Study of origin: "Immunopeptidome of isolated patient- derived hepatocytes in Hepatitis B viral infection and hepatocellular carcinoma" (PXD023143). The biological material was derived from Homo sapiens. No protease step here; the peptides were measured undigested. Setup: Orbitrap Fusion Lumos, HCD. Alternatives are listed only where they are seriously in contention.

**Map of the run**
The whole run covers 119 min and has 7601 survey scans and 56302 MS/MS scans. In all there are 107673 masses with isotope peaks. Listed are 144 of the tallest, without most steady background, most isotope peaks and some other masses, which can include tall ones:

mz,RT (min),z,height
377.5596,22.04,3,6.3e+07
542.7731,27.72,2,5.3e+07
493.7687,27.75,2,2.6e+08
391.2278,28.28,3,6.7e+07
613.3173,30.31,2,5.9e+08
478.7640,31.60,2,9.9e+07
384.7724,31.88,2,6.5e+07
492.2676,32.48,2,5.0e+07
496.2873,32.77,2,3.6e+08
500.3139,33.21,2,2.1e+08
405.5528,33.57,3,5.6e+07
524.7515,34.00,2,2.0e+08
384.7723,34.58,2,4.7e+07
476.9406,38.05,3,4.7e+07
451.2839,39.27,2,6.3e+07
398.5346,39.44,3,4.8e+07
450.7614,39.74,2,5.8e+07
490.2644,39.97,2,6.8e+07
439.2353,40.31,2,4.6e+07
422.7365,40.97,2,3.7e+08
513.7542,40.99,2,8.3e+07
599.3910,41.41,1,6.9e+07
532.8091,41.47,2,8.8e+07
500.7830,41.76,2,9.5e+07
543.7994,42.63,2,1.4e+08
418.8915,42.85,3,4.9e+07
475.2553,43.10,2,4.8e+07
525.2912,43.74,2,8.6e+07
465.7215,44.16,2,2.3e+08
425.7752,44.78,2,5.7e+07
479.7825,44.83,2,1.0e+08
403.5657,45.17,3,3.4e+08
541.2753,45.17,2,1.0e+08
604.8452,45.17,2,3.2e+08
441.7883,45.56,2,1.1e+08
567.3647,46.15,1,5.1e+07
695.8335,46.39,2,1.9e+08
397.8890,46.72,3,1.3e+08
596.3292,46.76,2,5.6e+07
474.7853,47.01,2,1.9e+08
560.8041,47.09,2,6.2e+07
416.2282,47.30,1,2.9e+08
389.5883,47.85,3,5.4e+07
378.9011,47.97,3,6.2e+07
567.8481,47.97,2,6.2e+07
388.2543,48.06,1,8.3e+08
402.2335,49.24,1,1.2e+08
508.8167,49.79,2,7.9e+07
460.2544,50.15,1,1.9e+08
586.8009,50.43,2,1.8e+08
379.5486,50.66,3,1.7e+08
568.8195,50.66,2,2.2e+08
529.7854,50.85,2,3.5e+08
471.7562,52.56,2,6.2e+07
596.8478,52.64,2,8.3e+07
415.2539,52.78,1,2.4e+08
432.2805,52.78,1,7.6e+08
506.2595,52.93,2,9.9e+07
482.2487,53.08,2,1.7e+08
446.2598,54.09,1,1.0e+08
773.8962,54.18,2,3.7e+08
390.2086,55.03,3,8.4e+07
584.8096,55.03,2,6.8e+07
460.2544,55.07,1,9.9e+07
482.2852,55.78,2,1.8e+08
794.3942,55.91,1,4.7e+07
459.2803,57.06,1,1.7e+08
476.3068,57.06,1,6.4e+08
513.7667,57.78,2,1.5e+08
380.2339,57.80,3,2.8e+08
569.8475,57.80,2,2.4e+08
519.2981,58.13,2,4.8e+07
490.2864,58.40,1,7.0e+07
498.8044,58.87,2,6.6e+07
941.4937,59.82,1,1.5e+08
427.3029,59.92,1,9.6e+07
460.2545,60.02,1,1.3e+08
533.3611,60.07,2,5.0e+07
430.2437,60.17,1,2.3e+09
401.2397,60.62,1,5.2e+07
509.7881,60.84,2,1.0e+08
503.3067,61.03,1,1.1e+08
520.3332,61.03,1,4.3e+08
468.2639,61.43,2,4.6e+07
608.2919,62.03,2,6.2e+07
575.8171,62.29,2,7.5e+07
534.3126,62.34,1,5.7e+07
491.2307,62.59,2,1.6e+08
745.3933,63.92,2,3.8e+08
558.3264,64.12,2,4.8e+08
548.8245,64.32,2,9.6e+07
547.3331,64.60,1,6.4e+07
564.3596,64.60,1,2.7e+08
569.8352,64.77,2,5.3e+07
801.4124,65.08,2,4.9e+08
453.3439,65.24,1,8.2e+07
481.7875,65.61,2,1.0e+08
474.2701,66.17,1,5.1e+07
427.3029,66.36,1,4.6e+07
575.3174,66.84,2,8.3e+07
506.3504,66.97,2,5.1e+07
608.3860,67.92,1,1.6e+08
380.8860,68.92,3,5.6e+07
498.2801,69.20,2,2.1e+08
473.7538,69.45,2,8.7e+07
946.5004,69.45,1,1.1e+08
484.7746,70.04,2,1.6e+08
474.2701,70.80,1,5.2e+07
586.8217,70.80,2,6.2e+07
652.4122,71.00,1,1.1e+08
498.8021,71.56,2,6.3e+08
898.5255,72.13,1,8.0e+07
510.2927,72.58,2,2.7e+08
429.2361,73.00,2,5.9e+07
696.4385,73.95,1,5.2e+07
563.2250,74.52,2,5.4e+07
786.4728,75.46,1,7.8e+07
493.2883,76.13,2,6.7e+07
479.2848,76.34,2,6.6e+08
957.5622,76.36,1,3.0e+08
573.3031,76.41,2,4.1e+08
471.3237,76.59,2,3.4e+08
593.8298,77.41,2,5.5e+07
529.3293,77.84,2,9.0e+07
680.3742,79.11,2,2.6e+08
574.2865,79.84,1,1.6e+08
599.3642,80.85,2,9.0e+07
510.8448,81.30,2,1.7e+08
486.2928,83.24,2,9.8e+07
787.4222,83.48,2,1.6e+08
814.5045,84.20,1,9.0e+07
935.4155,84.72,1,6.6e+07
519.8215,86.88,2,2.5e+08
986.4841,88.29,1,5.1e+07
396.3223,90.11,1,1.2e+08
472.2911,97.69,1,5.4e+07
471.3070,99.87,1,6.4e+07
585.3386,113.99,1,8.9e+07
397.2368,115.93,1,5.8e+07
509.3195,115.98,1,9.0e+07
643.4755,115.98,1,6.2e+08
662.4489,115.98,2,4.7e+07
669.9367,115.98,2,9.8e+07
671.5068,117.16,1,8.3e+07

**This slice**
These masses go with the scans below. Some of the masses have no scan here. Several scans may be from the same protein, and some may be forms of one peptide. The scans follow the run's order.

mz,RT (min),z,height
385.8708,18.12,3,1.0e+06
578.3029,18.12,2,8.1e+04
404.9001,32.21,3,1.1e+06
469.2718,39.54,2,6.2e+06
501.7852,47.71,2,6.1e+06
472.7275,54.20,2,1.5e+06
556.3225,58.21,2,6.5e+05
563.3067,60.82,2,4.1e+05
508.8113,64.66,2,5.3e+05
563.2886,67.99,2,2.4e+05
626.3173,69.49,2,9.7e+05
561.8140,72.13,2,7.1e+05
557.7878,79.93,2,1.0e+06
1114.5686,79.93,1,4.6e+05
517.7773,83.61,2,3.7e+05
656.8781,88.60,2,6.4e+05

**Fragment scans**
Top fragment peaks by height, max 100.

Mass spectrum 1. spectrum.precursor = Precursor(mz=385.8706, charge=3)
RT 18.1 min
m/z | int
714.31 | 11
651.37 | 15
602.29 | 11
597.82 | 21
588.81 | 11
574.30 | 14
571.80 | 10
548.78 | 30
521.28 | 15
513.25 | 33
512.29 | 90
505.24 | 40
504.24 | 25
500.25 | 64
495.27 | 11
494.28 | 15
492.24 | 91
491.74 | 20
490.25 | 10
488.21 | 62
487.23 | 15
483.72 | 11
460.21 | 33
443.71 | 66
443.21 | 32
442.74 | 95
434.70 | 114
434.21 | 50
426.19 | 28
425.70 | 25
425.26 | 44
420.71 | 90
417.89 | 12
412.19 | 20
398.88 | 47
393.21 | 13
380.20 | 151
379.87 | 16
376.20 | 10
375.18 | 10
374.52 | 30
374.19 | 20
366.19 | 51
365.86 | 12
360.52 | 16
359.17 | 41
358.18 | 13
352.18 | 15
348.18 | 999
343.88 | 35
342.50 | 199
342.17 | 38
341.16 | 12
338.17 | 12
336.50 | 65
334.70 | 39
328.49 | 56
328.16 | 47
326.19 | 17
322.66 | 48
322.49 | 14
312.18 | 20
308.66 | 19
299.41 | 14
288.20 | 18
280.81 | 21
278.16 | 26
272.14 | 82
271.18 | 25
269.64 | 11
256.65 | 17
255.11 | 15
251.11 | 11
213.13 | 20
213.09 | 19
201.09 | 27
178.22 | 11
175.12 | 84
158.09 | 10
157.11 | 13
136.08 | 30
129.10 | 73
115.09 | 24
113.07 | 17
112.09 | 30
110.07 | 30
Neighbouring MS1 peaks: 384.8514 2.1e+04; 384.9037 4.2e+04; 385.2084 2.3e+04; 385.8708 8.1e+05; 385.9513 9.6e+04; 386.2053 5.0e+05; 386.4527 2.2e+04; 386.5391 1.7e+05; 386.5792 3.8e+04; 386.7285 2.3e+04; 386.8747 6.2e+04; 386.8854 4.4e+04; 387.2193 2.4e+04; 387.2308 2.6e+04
Top candidate: RDSERSHRL [0.99]
Protein: Pre-mRNA-splicing factor ATP-dependent RNA helicase PRP16 (DHX38, Q92620)
Matched peaks: 110.07 (Imm-H); 112.09 (Imm-R-NH3); 213.13 (y(3)^2); 255.11 (b(2)-NH3); 256.65 (y(4)^2); 271.18 (y(2)-NH3); 272.14 (b(2)); 288.20 (y(2)); 322.66 (b(5)^2); 326.19 (y(5)-NH3^2); 334.70 (y(5)^2); 341.16 (b(3)-H2O); 359.17 (b(3)); 379.87 (precursor-H2O^3); 380.20 (precursor-NH3^3); 425.26 (y(3)); 425.70 (b(7)-H2O^2); 426.19 (b(7)-NH3^2); 434.70 (b(7)^2); 442.74 (y(7)^2); 460.21 (a(4)); 488.21 (b(4)); 491.74 (y(8)-NH3^2); 494.28 (y(4)-H2O); 495.27 (y(4)-NH3); 500.25 (y(8)^2); 504.24 (b(8)-NH3^2); 512.29 (y(4)); 651.37 (y(5)-NH3); 714.31 (b(6)-NH3)

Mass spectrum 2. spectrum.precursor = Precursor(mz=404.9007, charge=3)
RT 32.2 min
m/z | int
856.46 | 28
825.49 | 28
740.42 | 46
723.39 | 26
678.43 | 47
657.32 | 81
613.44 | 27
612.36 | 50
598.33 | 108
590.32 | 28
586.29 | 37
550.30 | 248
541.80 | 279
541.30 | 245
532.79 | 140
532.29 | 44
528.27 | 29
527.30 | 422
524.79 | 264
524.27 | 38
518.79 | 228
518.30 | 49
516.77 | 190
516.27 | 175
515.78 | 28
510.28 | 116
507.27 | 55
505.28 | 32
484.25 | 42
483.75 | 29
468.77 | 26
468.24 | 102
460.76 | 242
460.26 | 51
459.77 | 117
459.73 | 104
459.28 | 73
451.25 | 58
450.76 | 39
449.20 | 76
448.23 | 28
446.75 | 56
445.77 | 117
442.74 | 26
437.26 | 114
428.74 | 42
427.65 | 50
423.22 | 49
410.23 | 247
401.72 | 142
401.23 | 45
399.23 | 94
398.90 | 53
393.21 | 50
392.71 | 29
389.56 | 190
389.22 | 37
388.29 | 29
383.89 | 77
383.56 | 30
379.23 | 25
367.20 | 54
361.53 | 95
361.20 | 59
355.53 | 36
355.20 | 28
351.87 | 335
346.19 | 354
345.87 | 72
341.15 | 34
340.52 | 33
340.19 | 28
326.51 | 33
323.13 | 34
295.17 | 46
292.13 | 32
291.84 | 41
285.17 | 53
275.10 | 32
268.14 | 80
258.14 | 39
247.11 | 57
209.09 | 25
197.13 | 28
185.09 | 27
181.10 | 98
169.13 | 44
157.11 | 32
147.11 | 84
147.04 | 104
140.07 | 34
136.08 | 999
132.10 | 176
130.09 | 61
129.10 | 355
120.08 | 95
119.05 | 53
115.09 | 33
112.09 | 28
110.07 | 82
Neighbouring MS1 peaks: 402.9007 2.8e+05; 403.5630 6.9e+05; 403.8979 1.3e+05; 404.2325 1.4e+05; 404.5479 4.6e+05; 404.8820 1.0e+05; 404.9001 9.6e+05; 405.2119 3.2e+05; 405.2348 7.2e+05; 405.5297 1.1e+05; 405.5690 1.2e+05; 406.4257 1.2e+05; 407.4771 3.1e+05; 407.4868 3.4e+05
Top candidate: QRYSKRVYI [0.99]
Protein: Dolichyl-diphosphooligosaccharide--protein glycosyltransferase subunit STT3B (STT3B, Q8TCJ2)
Matched peaks: 112.09 (Imm-R-NH3); 132.10 (y(1)); 136.08 (Imm-Y); 285.17 (b(2)); 295.17 (y(2)); 398.90 (precursor-H2O^3); 399.23 (precursor-NH3^3); 401.23 (b(6)-H2O^2); 401.72 (b(6)-NH3^2); 410.23 (b(6)^2); 448.23 (b(3)); 450.76 (b(7)-H2O^2); 451.25 (b(7)-NH3^2); 459.77 (b(7)^2); 532.29 (b(8)-H2O^2); 532.79 (b(8)-NH3^2); 541.30 (b(8)^2); 541.80 (b(8)^2 iso1); 678.43 (y(5))

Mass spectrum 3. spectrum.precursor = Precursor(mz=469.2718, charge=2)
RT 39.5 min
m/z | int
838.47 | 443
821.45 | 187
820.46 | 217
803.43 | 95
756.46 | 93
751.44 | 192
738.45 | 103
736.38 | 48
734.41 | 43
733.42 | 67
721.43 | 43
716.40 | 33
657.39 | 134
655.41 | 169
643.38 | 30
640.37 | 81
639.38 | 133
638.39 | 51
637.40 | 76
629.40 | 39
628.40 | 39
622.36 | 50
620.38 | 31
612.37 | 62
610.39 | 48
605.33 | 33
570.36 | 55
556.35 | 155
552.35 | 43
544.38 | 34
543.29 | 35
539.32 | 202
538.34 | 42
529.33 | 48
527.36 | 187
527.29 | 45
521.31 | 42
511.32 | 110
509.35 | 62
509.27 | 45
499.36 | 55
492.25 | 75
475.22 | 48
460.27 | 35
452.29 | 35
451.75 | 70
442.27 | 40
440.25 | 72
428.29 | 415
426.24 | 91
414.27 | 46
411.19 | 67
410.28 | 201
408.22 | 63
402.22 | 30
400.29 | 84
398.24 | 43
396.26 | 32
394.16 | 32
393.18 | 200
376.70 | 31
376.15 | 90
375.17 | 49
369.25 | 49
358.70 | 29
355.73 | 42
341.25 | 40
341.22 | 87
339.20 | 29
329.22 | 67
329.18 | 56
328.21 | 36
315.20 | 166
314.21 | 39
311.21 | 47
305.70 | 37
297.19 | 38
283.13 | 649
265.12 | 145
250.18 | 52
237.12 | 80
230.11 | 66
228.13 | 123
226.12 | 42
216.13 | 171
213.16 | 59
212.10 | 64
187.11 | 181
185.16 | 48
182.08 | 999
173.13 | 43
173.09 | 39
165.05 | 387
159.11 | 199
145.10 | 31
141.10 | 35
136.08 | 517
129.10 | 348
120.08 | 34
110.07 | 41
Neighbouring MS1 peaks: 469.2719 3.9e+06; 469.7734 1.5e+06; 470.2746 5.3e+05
Top candidate: VSKIVQTY [0.99]
Protein: Alpha-actinin-1 (ACTN1, P12814)
Matched peaks: 136.08 (Imm-Y); 159.11 (a(2)); 182.08 (y(1)); 185.16 (internal IV-CO); 187.11 (b(2)); 212.10 (internal QT-H2O); 213.16 (internal IV); 216.13 (internal SK); 228.13 (internal VQ); 230.11 (internal QT); 265.12 (y(2)-H2O); 283.13 (y(2)); 297.19 (b(3)-H2O); 311.21 (internal SKI-H2O); 315.20 (b(3)); 328.21 (b(6)^2); 329.18 (internal VQT); 329.22 (internal SKI); 341.22 (internal IVQ); 341.25 (internal KIV); 393.18 (y(3)-H2O); 400.29 (a(4)); 410.28 (b(4)-H2O); 411.19 (y(3)); 428.29 (b(4)); 442.27 (internal IVQT); 460.27 (precursor-H2O^2); 492.25 (y(4)-H2O); 499.36 (a(5)); 509.35 (b(5)-H2O); 527.36 (b(5)); 605.33 (y(5)-H2O); 637.40 (b(6)-H2O); 638.39 (b(6)-NH3); 655.41 (b(6)); 733.42 (y(6)-H2O); 734.41 (y(6)-NH3); 738.45 (b(7)-H2O); 751.44 (y(6)); 756.46 (b(7)); 820.46 (y(7)-H2O); 821.45 (y(7)-NH3); 838.47 (y(7))

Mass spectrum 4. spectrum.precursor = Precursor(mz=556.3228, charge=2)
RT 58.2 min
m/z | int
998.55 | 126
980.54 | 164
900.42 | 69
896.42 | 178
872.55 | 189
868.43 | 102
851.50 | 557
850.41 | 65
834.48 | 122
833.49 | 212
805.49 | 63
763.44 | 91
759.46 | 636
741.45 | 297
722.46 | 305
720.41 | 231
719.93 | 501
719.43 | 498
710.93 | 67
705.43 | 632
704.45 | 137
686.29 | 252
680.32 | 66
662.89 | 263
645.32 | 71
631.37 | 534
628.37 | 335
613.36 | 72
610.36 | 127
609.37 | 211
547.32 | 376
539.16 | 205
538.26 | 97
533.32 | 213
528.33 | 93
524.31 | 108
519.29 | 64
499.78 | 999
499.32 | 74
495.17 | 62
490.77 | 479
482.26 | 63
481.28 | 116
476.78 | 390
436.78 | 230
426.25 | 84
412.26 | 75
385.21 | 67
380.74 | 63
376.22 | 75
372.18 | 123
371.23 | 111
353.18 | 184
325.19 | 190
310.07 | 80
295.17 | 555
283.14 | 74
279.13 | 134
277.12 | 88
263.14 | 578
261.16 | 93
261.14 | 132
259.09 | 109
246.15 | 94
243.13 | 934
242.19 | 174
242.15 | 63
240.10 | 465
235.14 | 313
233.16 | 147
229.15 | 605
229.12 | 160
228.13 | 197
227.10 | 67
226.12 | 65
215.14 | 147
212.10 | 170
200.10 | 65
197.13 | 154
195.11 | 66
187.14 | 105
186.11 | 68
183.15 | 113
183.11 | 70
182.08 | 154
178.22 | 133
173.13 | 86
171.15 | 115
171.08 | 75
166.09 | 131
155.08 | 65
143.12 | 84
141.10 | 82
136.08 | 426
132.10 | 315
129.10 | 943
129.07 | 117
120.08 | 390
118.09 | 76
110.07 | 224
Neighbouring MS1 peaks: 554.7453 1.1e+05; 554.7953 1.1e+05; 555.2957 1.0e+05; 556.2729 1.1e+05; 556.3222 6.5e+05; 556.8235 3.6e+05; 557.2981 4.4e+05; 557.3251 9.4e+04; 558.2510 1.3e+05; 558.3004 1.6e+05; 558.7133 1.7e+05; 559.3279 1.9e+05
Top candidate: [Gln->pyro-Glu]-QQLKKLEEL [0.50]; [Gln->pyro-Glu]-QQIKKLEEL [0.50]
The I/L forms fit the peaks equally well.
Protein: Signal transducer and activator of transcription 3 (STAT3, P40763) (or a close relative)
Matched peaks (top candidate): 132.10 (y(1)); 212.10 (a(2)); 240.10 (b(2)); 243.13 (y(2)-H2O); 261.14 (y(2)); 325.19 (a(3)); 353.18 (b(3)); 371.23 (y(6)-H2O^2); 372.18 (y(3)-H2O); 426.25 (b(7)^2); 436.78 (y(7)^2); 481.28 (b(4)); 482.26 (b(8)-NH3^2); 490.77 (b(8)^2); 499.32 (internal KKLE); 547.32 (precursor-H2O^2); 609.37 (b(5)); 613.36 (y(5)-H2O); 631.37 (y(5)); 704.45 (b(6)-H2O); 705.43 (b(6)-NH3); 722.46 (b(6)); 741.45 (y(6)-H2O); 759.46 (y(6)); 833.49 (b(7)-H2O); 834.48 (b(7)-NH3); 851.50 (b(7)); 872.55 (y(7)); 980.54 (b(8))

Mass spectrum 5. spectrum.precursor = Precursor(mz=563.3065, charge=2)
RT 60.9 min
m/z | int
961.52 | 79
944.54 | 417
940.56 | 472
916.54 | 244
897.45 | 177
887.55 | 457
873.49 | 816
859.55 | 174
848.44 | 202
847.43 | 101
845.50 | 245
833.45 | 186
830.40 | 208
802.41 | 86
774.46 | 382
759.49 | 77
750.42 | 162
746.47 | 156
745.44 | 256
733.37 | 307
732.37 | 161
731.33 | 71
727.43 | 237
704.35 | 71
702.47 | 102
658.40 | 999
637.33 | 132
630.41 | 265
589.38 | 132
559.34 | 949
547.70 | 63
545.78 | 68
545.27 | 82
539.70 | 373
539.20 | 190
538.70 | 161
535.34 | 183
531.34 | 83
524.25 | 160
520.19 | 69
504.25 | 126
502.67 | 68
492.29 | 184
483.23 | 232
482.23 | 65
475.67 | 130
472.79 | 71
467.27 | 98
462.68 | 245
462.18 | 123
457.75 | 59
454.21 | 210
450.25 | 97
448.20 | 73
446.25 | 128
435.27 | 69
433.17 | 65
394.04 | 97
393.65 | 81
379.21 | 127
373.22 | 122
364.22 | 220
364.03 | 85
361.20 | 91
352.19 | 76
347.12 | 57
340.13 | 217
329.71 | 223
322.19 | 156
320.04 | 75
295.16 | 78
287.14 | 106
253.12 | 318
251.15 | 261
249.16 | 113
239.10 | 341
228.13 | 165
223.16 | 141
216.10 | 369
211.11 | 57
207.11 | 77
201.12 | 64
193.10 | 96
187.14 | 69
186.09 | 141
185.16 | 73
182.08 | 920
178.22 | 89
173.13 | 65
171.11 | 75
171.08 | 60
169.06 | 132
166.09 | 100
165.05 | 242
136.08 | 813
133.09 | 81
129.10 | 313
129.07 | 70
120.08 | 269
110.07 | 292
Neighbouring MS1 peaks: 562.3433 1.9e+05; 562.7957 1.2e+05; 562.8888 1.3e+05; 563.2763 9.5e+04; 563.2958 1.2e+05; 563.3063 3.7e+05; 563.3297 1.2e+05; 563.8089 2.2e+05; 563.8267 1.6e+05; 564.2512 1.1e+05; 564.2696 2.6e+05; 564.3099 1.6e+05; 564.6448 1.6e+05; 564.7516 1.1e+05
Top candidate: RAFALVSQAY [0.99]
Protein: COP9 signalosome complex subunit 8 (COPS8, Q99627)
Matched peaks: 120.08 (Imm-F); 136.08 (Imm-Y); 182.08 (y(1)); 253.12 (y(2)); 287.14 (internal SQA); 329.71 (b(6)^2); 364.22 (b(7)-H2O^2); 373.22 (b(7)^2); 446.25 (b(4)); 531.34 (a(5)); 559.34 (b(5)); 630.41 (a(6)); 658.40 (b(6)); 727.43 (b(7)-H2O); 745.44 (b(7)); 845.50 (a(8)); 873.49 (b(8)); 916.54 (a(9)); 944.54 (b(9))

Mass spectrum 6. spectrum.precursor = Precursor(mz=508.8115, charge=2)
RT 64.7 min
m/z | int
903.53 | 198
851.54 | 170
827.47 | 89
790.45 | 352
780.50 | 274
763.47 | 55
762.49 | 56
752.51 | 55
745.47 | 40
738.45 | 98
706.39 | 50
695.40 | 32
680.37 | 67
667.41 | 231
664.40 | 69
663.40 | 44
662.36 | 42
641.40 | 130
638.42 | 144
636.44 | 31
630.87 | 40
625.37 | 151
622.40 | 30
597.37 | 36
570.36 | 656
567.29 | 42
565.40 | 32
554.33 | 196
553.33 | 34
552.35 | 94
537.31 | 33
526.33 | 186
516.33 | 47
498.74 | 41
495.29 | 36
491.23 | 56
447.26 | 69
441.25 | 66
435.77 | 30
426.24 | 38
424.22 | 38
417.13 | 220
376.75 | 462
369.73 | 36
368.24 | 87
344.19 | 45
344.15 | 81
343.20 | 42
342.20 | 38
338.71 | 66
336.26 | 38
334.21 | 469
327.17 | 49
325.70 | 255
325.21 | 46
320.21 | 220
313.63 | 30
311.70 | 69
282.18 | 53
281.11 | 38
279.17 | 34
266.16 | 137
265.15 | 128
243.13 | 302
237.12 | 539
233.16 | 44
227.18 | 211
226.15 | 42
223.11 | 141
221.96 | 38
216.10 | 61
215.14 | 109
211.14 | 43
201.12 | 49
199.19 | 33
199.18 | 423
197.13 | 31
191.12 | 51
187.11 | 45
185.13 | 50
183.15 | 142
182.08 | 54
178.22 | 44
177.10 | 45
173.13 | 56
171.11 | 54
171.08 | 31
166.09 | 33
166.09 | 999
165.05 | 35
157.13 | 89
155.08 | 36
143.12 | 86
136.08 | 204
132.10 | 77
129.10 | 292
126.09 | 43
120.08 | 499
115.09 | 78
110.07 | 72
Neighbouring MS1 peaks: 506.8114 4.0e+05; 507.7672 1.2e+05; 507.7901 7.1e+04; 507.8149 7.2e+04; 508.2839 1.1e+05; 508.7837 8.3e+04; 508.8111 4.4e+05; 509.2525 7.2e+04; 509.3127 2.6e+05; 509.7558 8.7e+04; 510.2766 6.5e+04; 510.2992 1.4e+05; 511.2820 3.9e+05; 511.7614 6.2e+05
Top candidate: ILKTNPIAF [0.99]
Protein: Protein DOP1A (DOP1A, Q5JWR5)
Matched peaks: 120.08 (Imm-F); 157.13 (internal IA-CO); 166.09 (y(1)); 183.15 (internal PI-CO); 185.13 (internal IA); 199.18 (a(2)); 211.14 (internal PI); 216.10 (internal TN); 227.18 (b(2)); 237.12 (y(2)); 282.18 (internal PIA); 325.21 (b(6)-H2O^2); 325.70 (b(6)-NH3^2); 334.21 (b(6)^2); 344.19 (internal KTN); 426.24 (internal TNPI); 441.25 (internal KTNP); 447.26 (y(4)); 552.35 (b(5)-H2O); 553.33 (b(5)-NH3); 570.36 (b(5)); 662.36 (y(6)); 667.41 (b(6)); 752.51 (a(7)); 762.49 (b(7)-H2O); 763.47 (b(7)-NH3); 780.50 (b(7)); 790.45 (y(7)); 851.54 (b(8)); 903.53 (y(8))

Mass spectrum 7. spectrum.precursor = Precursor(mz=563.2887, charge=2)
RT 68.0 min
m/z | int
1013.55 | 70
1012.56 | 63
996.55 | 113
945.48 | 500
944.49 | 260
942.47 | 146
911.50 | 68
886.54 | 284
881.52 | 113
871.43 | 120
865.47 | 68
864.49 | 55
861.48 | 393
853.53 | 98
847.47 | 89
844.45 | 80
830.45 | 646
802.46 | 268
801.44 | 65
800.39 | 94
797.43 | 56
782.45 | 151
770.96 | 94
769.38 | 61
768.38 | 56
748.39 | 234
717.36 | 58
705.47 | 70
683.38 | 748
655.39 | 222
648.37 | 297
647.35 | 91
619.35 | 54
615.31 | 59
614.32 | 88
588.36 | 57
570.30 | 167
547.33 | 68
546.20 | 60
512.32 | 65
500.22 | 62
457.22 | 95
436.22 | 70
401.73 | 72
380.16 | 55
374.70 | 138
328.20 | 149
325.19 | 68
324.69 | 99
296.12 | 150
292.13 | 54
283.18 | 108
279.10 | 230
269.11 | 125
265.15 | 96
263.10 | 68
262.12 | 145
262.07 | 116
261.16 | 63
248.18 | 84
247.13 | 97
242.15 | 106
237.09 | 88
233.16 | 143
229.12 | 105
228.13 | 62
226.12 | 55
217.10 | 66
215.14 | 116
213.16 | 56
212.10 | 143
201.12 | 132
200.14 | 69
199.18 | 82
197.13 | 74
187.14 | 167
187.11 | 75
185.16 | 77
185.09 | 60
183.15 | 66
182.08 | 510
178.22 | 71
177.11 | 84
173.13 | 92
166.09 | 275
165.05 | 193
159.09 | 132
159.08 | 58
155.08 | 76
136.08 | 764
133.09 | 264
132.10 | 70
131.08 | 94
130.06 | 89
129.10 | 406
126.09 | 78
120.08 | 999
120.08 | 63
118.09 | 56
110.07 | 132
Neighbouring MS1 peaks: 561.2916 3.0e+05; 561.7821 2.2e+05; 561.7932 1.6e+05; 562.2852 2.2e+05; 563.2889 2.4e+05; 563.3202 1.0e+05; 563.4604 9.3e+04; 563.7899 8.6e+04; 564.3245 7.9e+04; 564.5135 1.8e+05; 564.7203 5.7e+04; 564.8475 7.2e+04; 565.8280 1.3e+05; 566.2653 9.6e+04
Top candidate: GQRDLLFNY [0.99]
Protein: Phospholipid-transporting ATPase IC (ATP8B1, O43520)
Matched peaks: 120.08 (Imm-F); 136.08 (Imm-Y); 182.08 (y(1)); 279.10 (y(2)-NH3); 296.12 (y(2)); 457.22 (b(4)); 570.30 (b(5)); 655.39 (a(6)); 683.38 (b(6)); 802.46 (a(7)); 830.45 (b(7)); 944.49 (b(8))

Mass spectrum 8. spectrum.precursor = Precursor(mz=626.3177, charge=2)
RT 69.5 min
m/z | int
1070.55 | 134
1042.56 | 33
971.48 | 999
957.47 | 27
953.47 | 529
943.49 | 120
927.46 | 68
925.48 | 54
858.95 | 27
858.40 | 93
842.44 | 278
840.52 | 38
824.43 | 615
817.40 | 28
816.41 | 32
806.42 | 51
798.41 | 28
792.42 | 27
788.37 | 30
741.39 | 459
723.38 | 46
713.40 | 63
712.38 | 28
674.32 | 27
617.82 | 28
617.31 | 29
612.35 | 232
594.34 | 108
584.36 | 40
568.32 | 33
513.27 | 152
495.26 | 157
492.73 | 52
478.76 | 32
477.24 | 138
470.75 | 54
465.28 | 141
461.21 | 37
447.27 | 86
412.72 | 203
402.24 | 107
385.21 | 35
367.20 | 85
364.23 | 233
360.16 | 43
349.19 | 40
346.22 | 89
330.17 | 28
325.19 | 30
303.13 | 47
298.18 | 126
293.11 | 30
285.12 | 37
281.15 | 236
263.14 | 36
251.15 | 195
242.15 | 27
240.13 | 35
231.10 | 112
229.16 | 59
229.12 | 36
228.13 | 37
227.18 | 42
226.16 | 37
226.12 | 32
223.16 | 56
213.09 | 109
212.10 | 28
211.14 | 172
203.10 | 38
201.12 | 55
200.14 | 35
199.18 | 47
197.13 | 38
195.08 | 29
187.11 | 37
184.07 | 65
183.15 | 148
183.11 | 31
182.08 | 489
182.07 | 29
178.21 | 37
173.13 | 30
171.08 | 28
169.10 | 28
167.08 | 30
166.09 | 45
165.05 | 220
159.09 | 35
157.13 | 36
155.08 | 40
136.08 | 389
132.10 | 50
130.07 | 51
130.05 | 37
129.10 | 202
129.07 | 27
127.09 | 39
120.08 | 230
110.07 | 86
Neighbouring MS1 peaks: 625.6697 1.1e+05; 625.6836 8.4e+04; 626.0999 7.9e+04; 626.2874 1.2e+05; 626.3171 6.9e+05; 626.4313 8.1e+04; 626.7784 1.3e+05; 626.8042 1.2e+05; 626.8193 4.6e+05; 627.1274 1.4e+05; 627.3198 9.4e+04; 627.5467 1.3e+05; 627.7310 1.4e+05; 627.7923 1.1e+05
Top candidate: HLITFETEVY [0.99]
Protein: Signal transducer and activator of transcription 3 (STAT3, P40763)
Matched peaks: 110.07 (Imm-H); 120.08 (Imm-F); 136.08 (Imm-Y); 182.08 (y(1)); 199.18 (internal LI-CO); 201.12 (internal EV-CO); 203.10 (internal ET-CO); 213.09 (internal ET-H2O); 223.16 (a(2)); 227.18 (internal LI); 229.12 (internal EV); 231.10 (internal ET); 251.15 (b(2)); 263.14 (y(2)-H2O); 281.15 (y(2)); 330.17 (internal TEV); 346.22 (b(3)-H2O); 364.23 (b(3)); 412.72 (b(7)-H2O^2); 447.27 (b(4)-H2O); 465.28 (b(4)); 477.24 (b(8)-H2O^2); 584.36 (a(5)); 594.34 (b(5)-H2O); 612.35 (b(5)); 617.31 (precursor-H2O^2); 713.40 (a(6)); 723.38 (b(6)-H2O); 741.39 (b(6)); 824.43 (b(7)-H2O); 842.44 (b(7)); 943.49 (a(8)); 953.47 (b(8)-H2O); 971.48 (b(8)); 1042.56 (a(9)); 1070.55 (b(9))

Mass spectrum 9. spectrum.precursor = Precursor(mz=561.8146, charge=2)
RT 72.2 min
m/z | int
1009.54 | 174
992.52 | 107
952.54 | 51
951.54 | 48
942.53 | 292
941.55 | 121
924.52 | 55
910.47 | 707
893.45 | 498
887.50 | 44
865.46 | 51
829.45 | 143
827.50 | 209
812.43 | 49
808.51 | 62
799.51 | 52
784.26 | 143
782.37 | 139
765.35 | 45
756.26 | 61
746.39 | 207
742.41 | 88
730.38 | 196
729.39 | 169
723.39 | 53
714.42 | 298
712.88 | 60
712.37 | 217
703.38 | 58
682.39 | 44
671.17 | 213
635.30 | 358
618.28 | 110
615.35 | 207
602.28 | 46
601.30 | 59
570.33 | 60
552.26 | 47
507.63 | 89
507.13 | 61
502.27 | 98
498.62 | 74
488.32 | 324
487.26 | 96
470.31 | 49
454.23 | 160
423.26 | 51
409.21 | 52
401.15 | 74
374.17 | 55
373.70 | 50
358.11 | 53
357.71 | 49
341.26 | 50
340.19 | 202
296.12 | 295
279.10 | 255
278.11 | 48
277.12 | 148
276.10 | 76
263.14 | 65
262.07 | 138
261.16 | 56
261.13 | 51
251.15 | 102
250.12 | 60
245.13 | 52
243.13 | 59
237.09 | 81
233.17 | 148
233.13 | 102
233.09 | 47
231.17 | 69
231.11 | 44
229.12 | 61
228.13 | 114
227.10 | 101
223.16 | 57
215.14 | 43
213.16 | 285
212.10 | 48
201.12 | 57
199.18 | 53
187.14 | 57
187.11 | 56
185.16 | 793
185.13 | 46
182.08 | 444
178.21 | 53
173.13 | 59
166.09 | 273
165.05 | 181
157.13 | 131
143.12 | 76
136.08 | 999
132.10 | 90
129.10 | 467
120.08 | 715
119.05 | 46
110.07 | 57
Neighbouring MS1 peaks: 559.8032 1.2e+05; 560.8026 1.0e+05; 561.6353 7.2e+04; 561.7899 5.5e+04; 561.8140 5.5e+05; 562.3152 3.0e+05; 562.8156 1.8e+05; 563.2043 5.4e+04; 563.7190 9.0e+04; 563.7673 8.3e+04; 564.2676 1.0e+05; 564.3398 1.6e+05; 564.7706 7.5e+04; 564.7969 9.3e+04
Top candidate: LVKFPELNY [0.99]
Protein: Signal transducer and activator of transcription 3 (STAT3, P40763)
Matched peaks: 120.08 (Imm-F); 136.08 (Imm-Y); 182.08 (y(1)); 185.16 (a(2)); 213.16 (b(2)); 215.14 (internal EL-CO); 227.10 (internal PE); 228.13 (internal LN); 243.13 (internal EL); 245.13 (internal FP); 278.11 (y(2)-H2O); 279.10 (y(2)-NH3); 296.12 (y(2)); 340.19 (internal PEL); 341.26 (b(3)); 357.71 (b(6)^2); 374.17 (internal FPE); 409.21 (y(3)); 454.23 (internal PELN); 470.31 (b(4)-H2O); 487.26 (internal FPEL); 488.32 (b(4)); 502.27 (internal KFPE); 618.28 (y(5)-NH3); 635.30 (y(5)); 714.42 (b(6)); 765.35 (y(6)-NH3); 782.37 (y(6)); 799.51 (a(7)); 827.50 (b(7)); 910.47 (y(7)); 924.52 (b(8)-NH3); 941.55 (b(8)); 992.52 (y(8)-NH3); 1009.54 (y(8))

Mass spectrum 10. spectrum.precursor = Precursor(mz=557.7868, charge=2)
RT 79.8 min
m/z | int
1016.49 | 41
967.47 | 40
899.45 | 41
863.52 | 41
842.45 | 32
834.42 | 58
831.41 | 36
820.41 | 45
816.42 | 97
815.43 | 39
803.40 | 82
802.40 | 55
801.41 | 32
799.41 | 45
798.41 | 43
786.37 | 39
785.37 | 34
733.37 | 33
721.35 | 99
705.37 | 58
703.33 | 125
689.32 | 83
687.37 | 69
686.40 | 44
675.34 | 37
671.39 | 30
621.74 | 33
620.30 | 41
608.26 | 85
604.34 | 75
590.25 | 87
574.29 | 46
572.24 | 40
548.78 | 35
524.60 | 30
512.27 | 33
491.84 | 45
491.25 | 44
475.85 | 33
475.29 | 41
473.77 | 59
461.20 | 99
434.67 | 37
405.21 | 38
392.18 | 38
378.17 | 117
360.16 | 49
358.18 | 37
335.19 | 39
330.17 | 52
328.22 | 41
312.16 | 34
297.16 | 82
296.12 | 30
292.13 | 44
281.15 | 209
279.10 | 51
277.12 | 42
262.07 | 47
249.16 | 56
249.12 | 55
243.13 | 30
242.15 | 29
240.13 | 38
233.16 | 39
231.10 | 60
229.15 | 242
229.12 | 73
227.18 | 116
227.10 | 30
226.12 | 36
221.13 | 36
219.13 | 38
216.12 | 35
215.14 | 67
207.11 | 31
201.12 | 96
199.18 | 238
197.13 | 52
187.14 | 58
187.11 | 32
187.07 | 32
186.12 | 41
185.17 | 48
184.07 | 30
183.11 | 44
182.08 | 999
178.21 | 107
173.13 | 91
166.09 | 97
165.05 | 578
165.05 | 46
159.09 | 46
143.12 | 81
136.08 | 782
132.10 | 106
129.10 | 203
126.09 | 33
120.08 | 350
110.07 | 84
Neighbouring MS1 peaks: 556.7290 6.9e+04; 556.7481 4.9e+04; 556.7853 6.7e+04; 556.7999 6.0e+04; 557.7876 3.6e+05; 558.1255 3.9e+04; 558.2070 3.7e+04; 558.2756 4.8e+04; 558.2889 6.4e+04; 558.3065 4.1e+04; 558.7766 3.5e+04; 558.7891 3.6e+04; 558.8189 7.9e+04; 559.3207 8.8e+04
Relative to scan 8, the neutral mass is about 137.06 Da lighter. The peaks in common include that scan's y(1) and y(2). Moved by the same mass: that scan's b(3) to 227.18 (b(2) here), b(4) to 328.22 (b(3) here), b(5) to 475.29 (b(4) here), b(6) to 604.34 (b(5) here), b(8) to 834.42 (b(7) here).
Top candidate: LITFETEVY [0.99]
Protein: Signal transducer and activator of transcription 3 (STAT3, P40763)
Matched peaks: 120.08 (Imm-F); 136.08 (Imm-Y); 182.08 (y(1)); 199.18 (a(2)); 227.18 (b(2)); 281.15 (y(2)); 312.16 (internal TEV-H2O); 328.22 (b(3)); 330.17 (internal TEV); 360.16 (internal TFE-H2O); 378.17 (internal TFE); 392.18 (y(3)-H2O); 475.29 (b(4)); 491.25 (internal ITFE); 548.78 (precursor-H2O^2); 604.34 (b(5)); 687.37 (b(6)-H2O); 816.42 (b(7)-H2O); 834.42 (b(7))

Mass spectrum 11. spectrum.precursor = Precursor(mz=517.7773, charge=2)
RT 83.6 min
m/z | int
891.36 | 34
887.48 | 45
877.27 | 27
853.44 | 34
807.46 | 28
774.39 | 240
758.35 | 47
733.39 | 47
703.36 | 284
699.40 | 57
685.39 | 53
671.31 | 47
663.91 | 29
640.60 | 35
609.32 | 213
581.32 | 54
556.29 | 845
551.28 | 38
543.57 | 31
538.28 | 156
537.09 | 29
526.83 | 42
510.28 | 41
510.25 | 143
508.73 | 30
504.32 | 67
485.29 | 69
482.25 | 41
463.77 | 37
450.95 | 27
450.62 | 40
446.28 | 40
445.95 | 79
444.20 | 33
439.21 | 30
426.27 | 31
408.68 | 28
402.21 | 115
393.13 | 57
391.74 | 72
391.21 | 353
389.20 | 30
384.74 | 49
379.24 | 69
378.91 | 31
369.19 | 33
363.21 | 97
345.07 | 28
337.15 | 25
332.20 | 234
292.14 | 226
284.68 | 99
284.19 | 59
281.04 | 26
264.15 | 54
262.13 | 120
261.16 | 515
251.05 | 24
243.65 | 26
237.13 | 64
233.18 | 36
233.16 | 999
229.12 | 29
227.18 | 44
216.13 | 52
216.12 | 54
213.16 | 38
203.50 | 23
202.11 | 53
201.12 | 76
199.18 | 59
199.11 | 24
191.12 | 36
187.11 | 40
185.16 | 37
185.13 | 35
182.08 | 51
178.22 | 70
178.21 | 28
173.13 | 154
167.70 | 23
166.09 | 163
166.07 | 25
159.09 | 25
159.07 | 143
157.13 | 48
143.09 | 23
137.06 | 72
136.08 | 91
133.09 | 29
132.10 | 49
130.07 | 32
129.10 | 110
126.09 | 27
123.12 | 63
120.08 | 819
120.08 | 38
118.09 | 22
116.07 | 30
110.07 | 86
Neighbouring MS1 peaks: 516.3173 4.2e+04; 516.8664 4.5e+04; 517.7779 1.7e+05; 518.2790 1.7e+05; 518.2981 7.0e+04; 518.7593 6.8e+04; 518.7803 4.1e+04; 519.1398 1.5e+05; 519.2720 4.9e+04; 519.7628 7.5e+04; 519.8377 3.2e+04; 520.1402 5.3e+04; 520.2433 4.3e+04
Top candidate: FLAFPGHVF [0.99]
Protein: Basement membrane-specific heparan sulfate proteoglycan core protein (HSPG2, P98160)
Matched peaks: 110.07 (Imm-H); 120.08 (Imm-F); 157.13 (internal LA-CO); 166.09 (y(1)); 185.13 (internal LA); 233.16 (a(2)); 237.13 (internal HV); 261.16 (b(2)); 292.14 (internal PGH); 332.20 (b(3)); 391.21 (internal PGHV); 402.21 (y(3)); 439.21 (internal FPGH); 556.29 (y(5)); 703.36 (y(6)); 774.39 (y(7)); 887.48 (y(8))

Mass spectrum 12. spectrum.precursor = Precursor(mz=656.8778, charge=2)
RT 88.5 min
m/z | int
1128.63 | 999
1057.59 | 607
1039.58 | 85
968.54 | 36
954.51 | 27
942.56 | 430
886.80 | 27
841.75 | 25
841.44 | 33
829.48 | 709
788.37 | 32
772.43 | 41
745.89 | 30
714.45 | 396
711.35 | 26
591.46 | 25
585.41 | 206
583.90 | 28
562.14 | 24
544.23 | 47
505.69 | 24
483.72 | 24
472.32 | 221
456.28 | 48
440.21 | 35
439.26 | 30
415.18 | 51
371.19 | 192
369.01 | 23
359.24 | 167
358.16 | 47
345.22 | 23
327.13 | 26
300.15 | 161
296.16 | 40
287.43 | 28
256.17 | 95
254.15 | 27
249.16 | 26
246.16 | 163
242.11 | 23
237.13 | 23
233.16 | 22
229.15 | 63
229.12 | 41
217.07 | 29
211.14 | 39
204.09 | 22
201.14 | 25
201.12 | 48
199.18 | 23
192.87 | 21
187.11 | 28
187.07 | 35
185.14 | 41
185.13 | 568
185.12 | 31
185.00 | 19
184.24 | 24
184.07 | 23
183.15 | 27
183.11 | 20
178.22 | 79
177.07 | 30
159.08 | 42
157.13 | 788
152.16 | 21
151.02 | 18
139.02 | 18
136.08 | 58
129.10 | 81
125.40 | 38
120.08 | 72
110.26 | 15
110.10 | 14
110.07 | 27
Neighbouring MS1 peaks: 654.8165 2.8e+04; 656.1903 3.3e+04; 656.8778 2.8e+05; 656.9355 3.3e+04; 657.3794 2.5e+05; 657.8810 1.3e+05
Top candidate: ALADLDELLIRA [0.99]
Protein: Basement membrane-specific heparan sulfate proteoglycan core protein (HSPG2, P98160)
Matched peaks: 157.13 (a(2)); 159.08 (internal AD-CO); 185.13 (b(2)); 187.07 (internal AD); 201.12 (internal DL-CO); 229.12 (internal DL); 246.16 (y(2)); 256.17 (b(3)); 300.15 (internal LAD); 358.16 (internal LDE); 359.24 (y(3)); 371.19 (b(4)); 415.18 (internal ADLD); 472.32 (y(4)); 585.41 (y(5)); 714.45 (y(6)); 829.48 (y(7)); 942.56 (y(8)); 954.51 (b(9)); 1039.58 (y(9)-H2O); 1057.59 (y(9)); 1128.63 (y(10))

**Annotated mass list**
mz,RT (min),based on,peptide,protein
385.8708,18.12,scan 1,RDSERSHRL,DHX38
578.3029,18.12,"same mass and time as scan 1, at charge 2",RDSERSHRL,DHX38
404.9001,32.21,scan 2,QRYSKRVYI,STT3B
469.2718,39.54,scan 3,VSKIVQTY,ACTN1
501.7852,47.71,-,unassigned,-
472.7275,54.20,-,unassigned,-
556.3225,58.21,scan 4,[Gln->pyro-Glu]-QQLKKLEEL (I or L uncertain),STAT3 (or a close relative)
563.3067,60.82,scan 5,RAFALVSQAY,COPS8
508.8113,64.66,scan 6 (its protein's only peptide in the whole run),ILKTNPIAF,DOP1A (rests on one peptide)
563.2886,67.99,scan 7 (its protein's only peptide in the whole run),GQRDLLFNY,ATP8B1 (rests on one peptide)
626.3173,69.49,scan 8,HLITFETEVY,STAT3
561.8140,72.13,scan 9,LVKFPELNY,STAT3
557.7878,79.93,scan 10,LITFETEVY,STAT3
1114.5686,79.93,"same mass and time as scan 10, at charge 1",LITFETEVY,STAT3
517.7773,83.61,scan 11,FLAFPGHVF,HSPG2
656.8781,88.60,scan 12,ALADLDELLIRA,HSPG2

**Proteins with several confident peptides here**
- Scans 4, 8, 9 and 10: 4 peptides of Signal transducer and activator of transcription 3 (STAT3, P40763). These scans cover residues 279-287, 352-360 and 437-446 of its 770 residues. 1 of the peptides could also come from a close relative.
- Scans 11 and 12: 2 peptides of Basement membrane-specific heparan sulfate proteoglycan core protein (HSPG2, P98160). These scans cover residues 1484-1495 and 4211-4219 of its 4391 residues.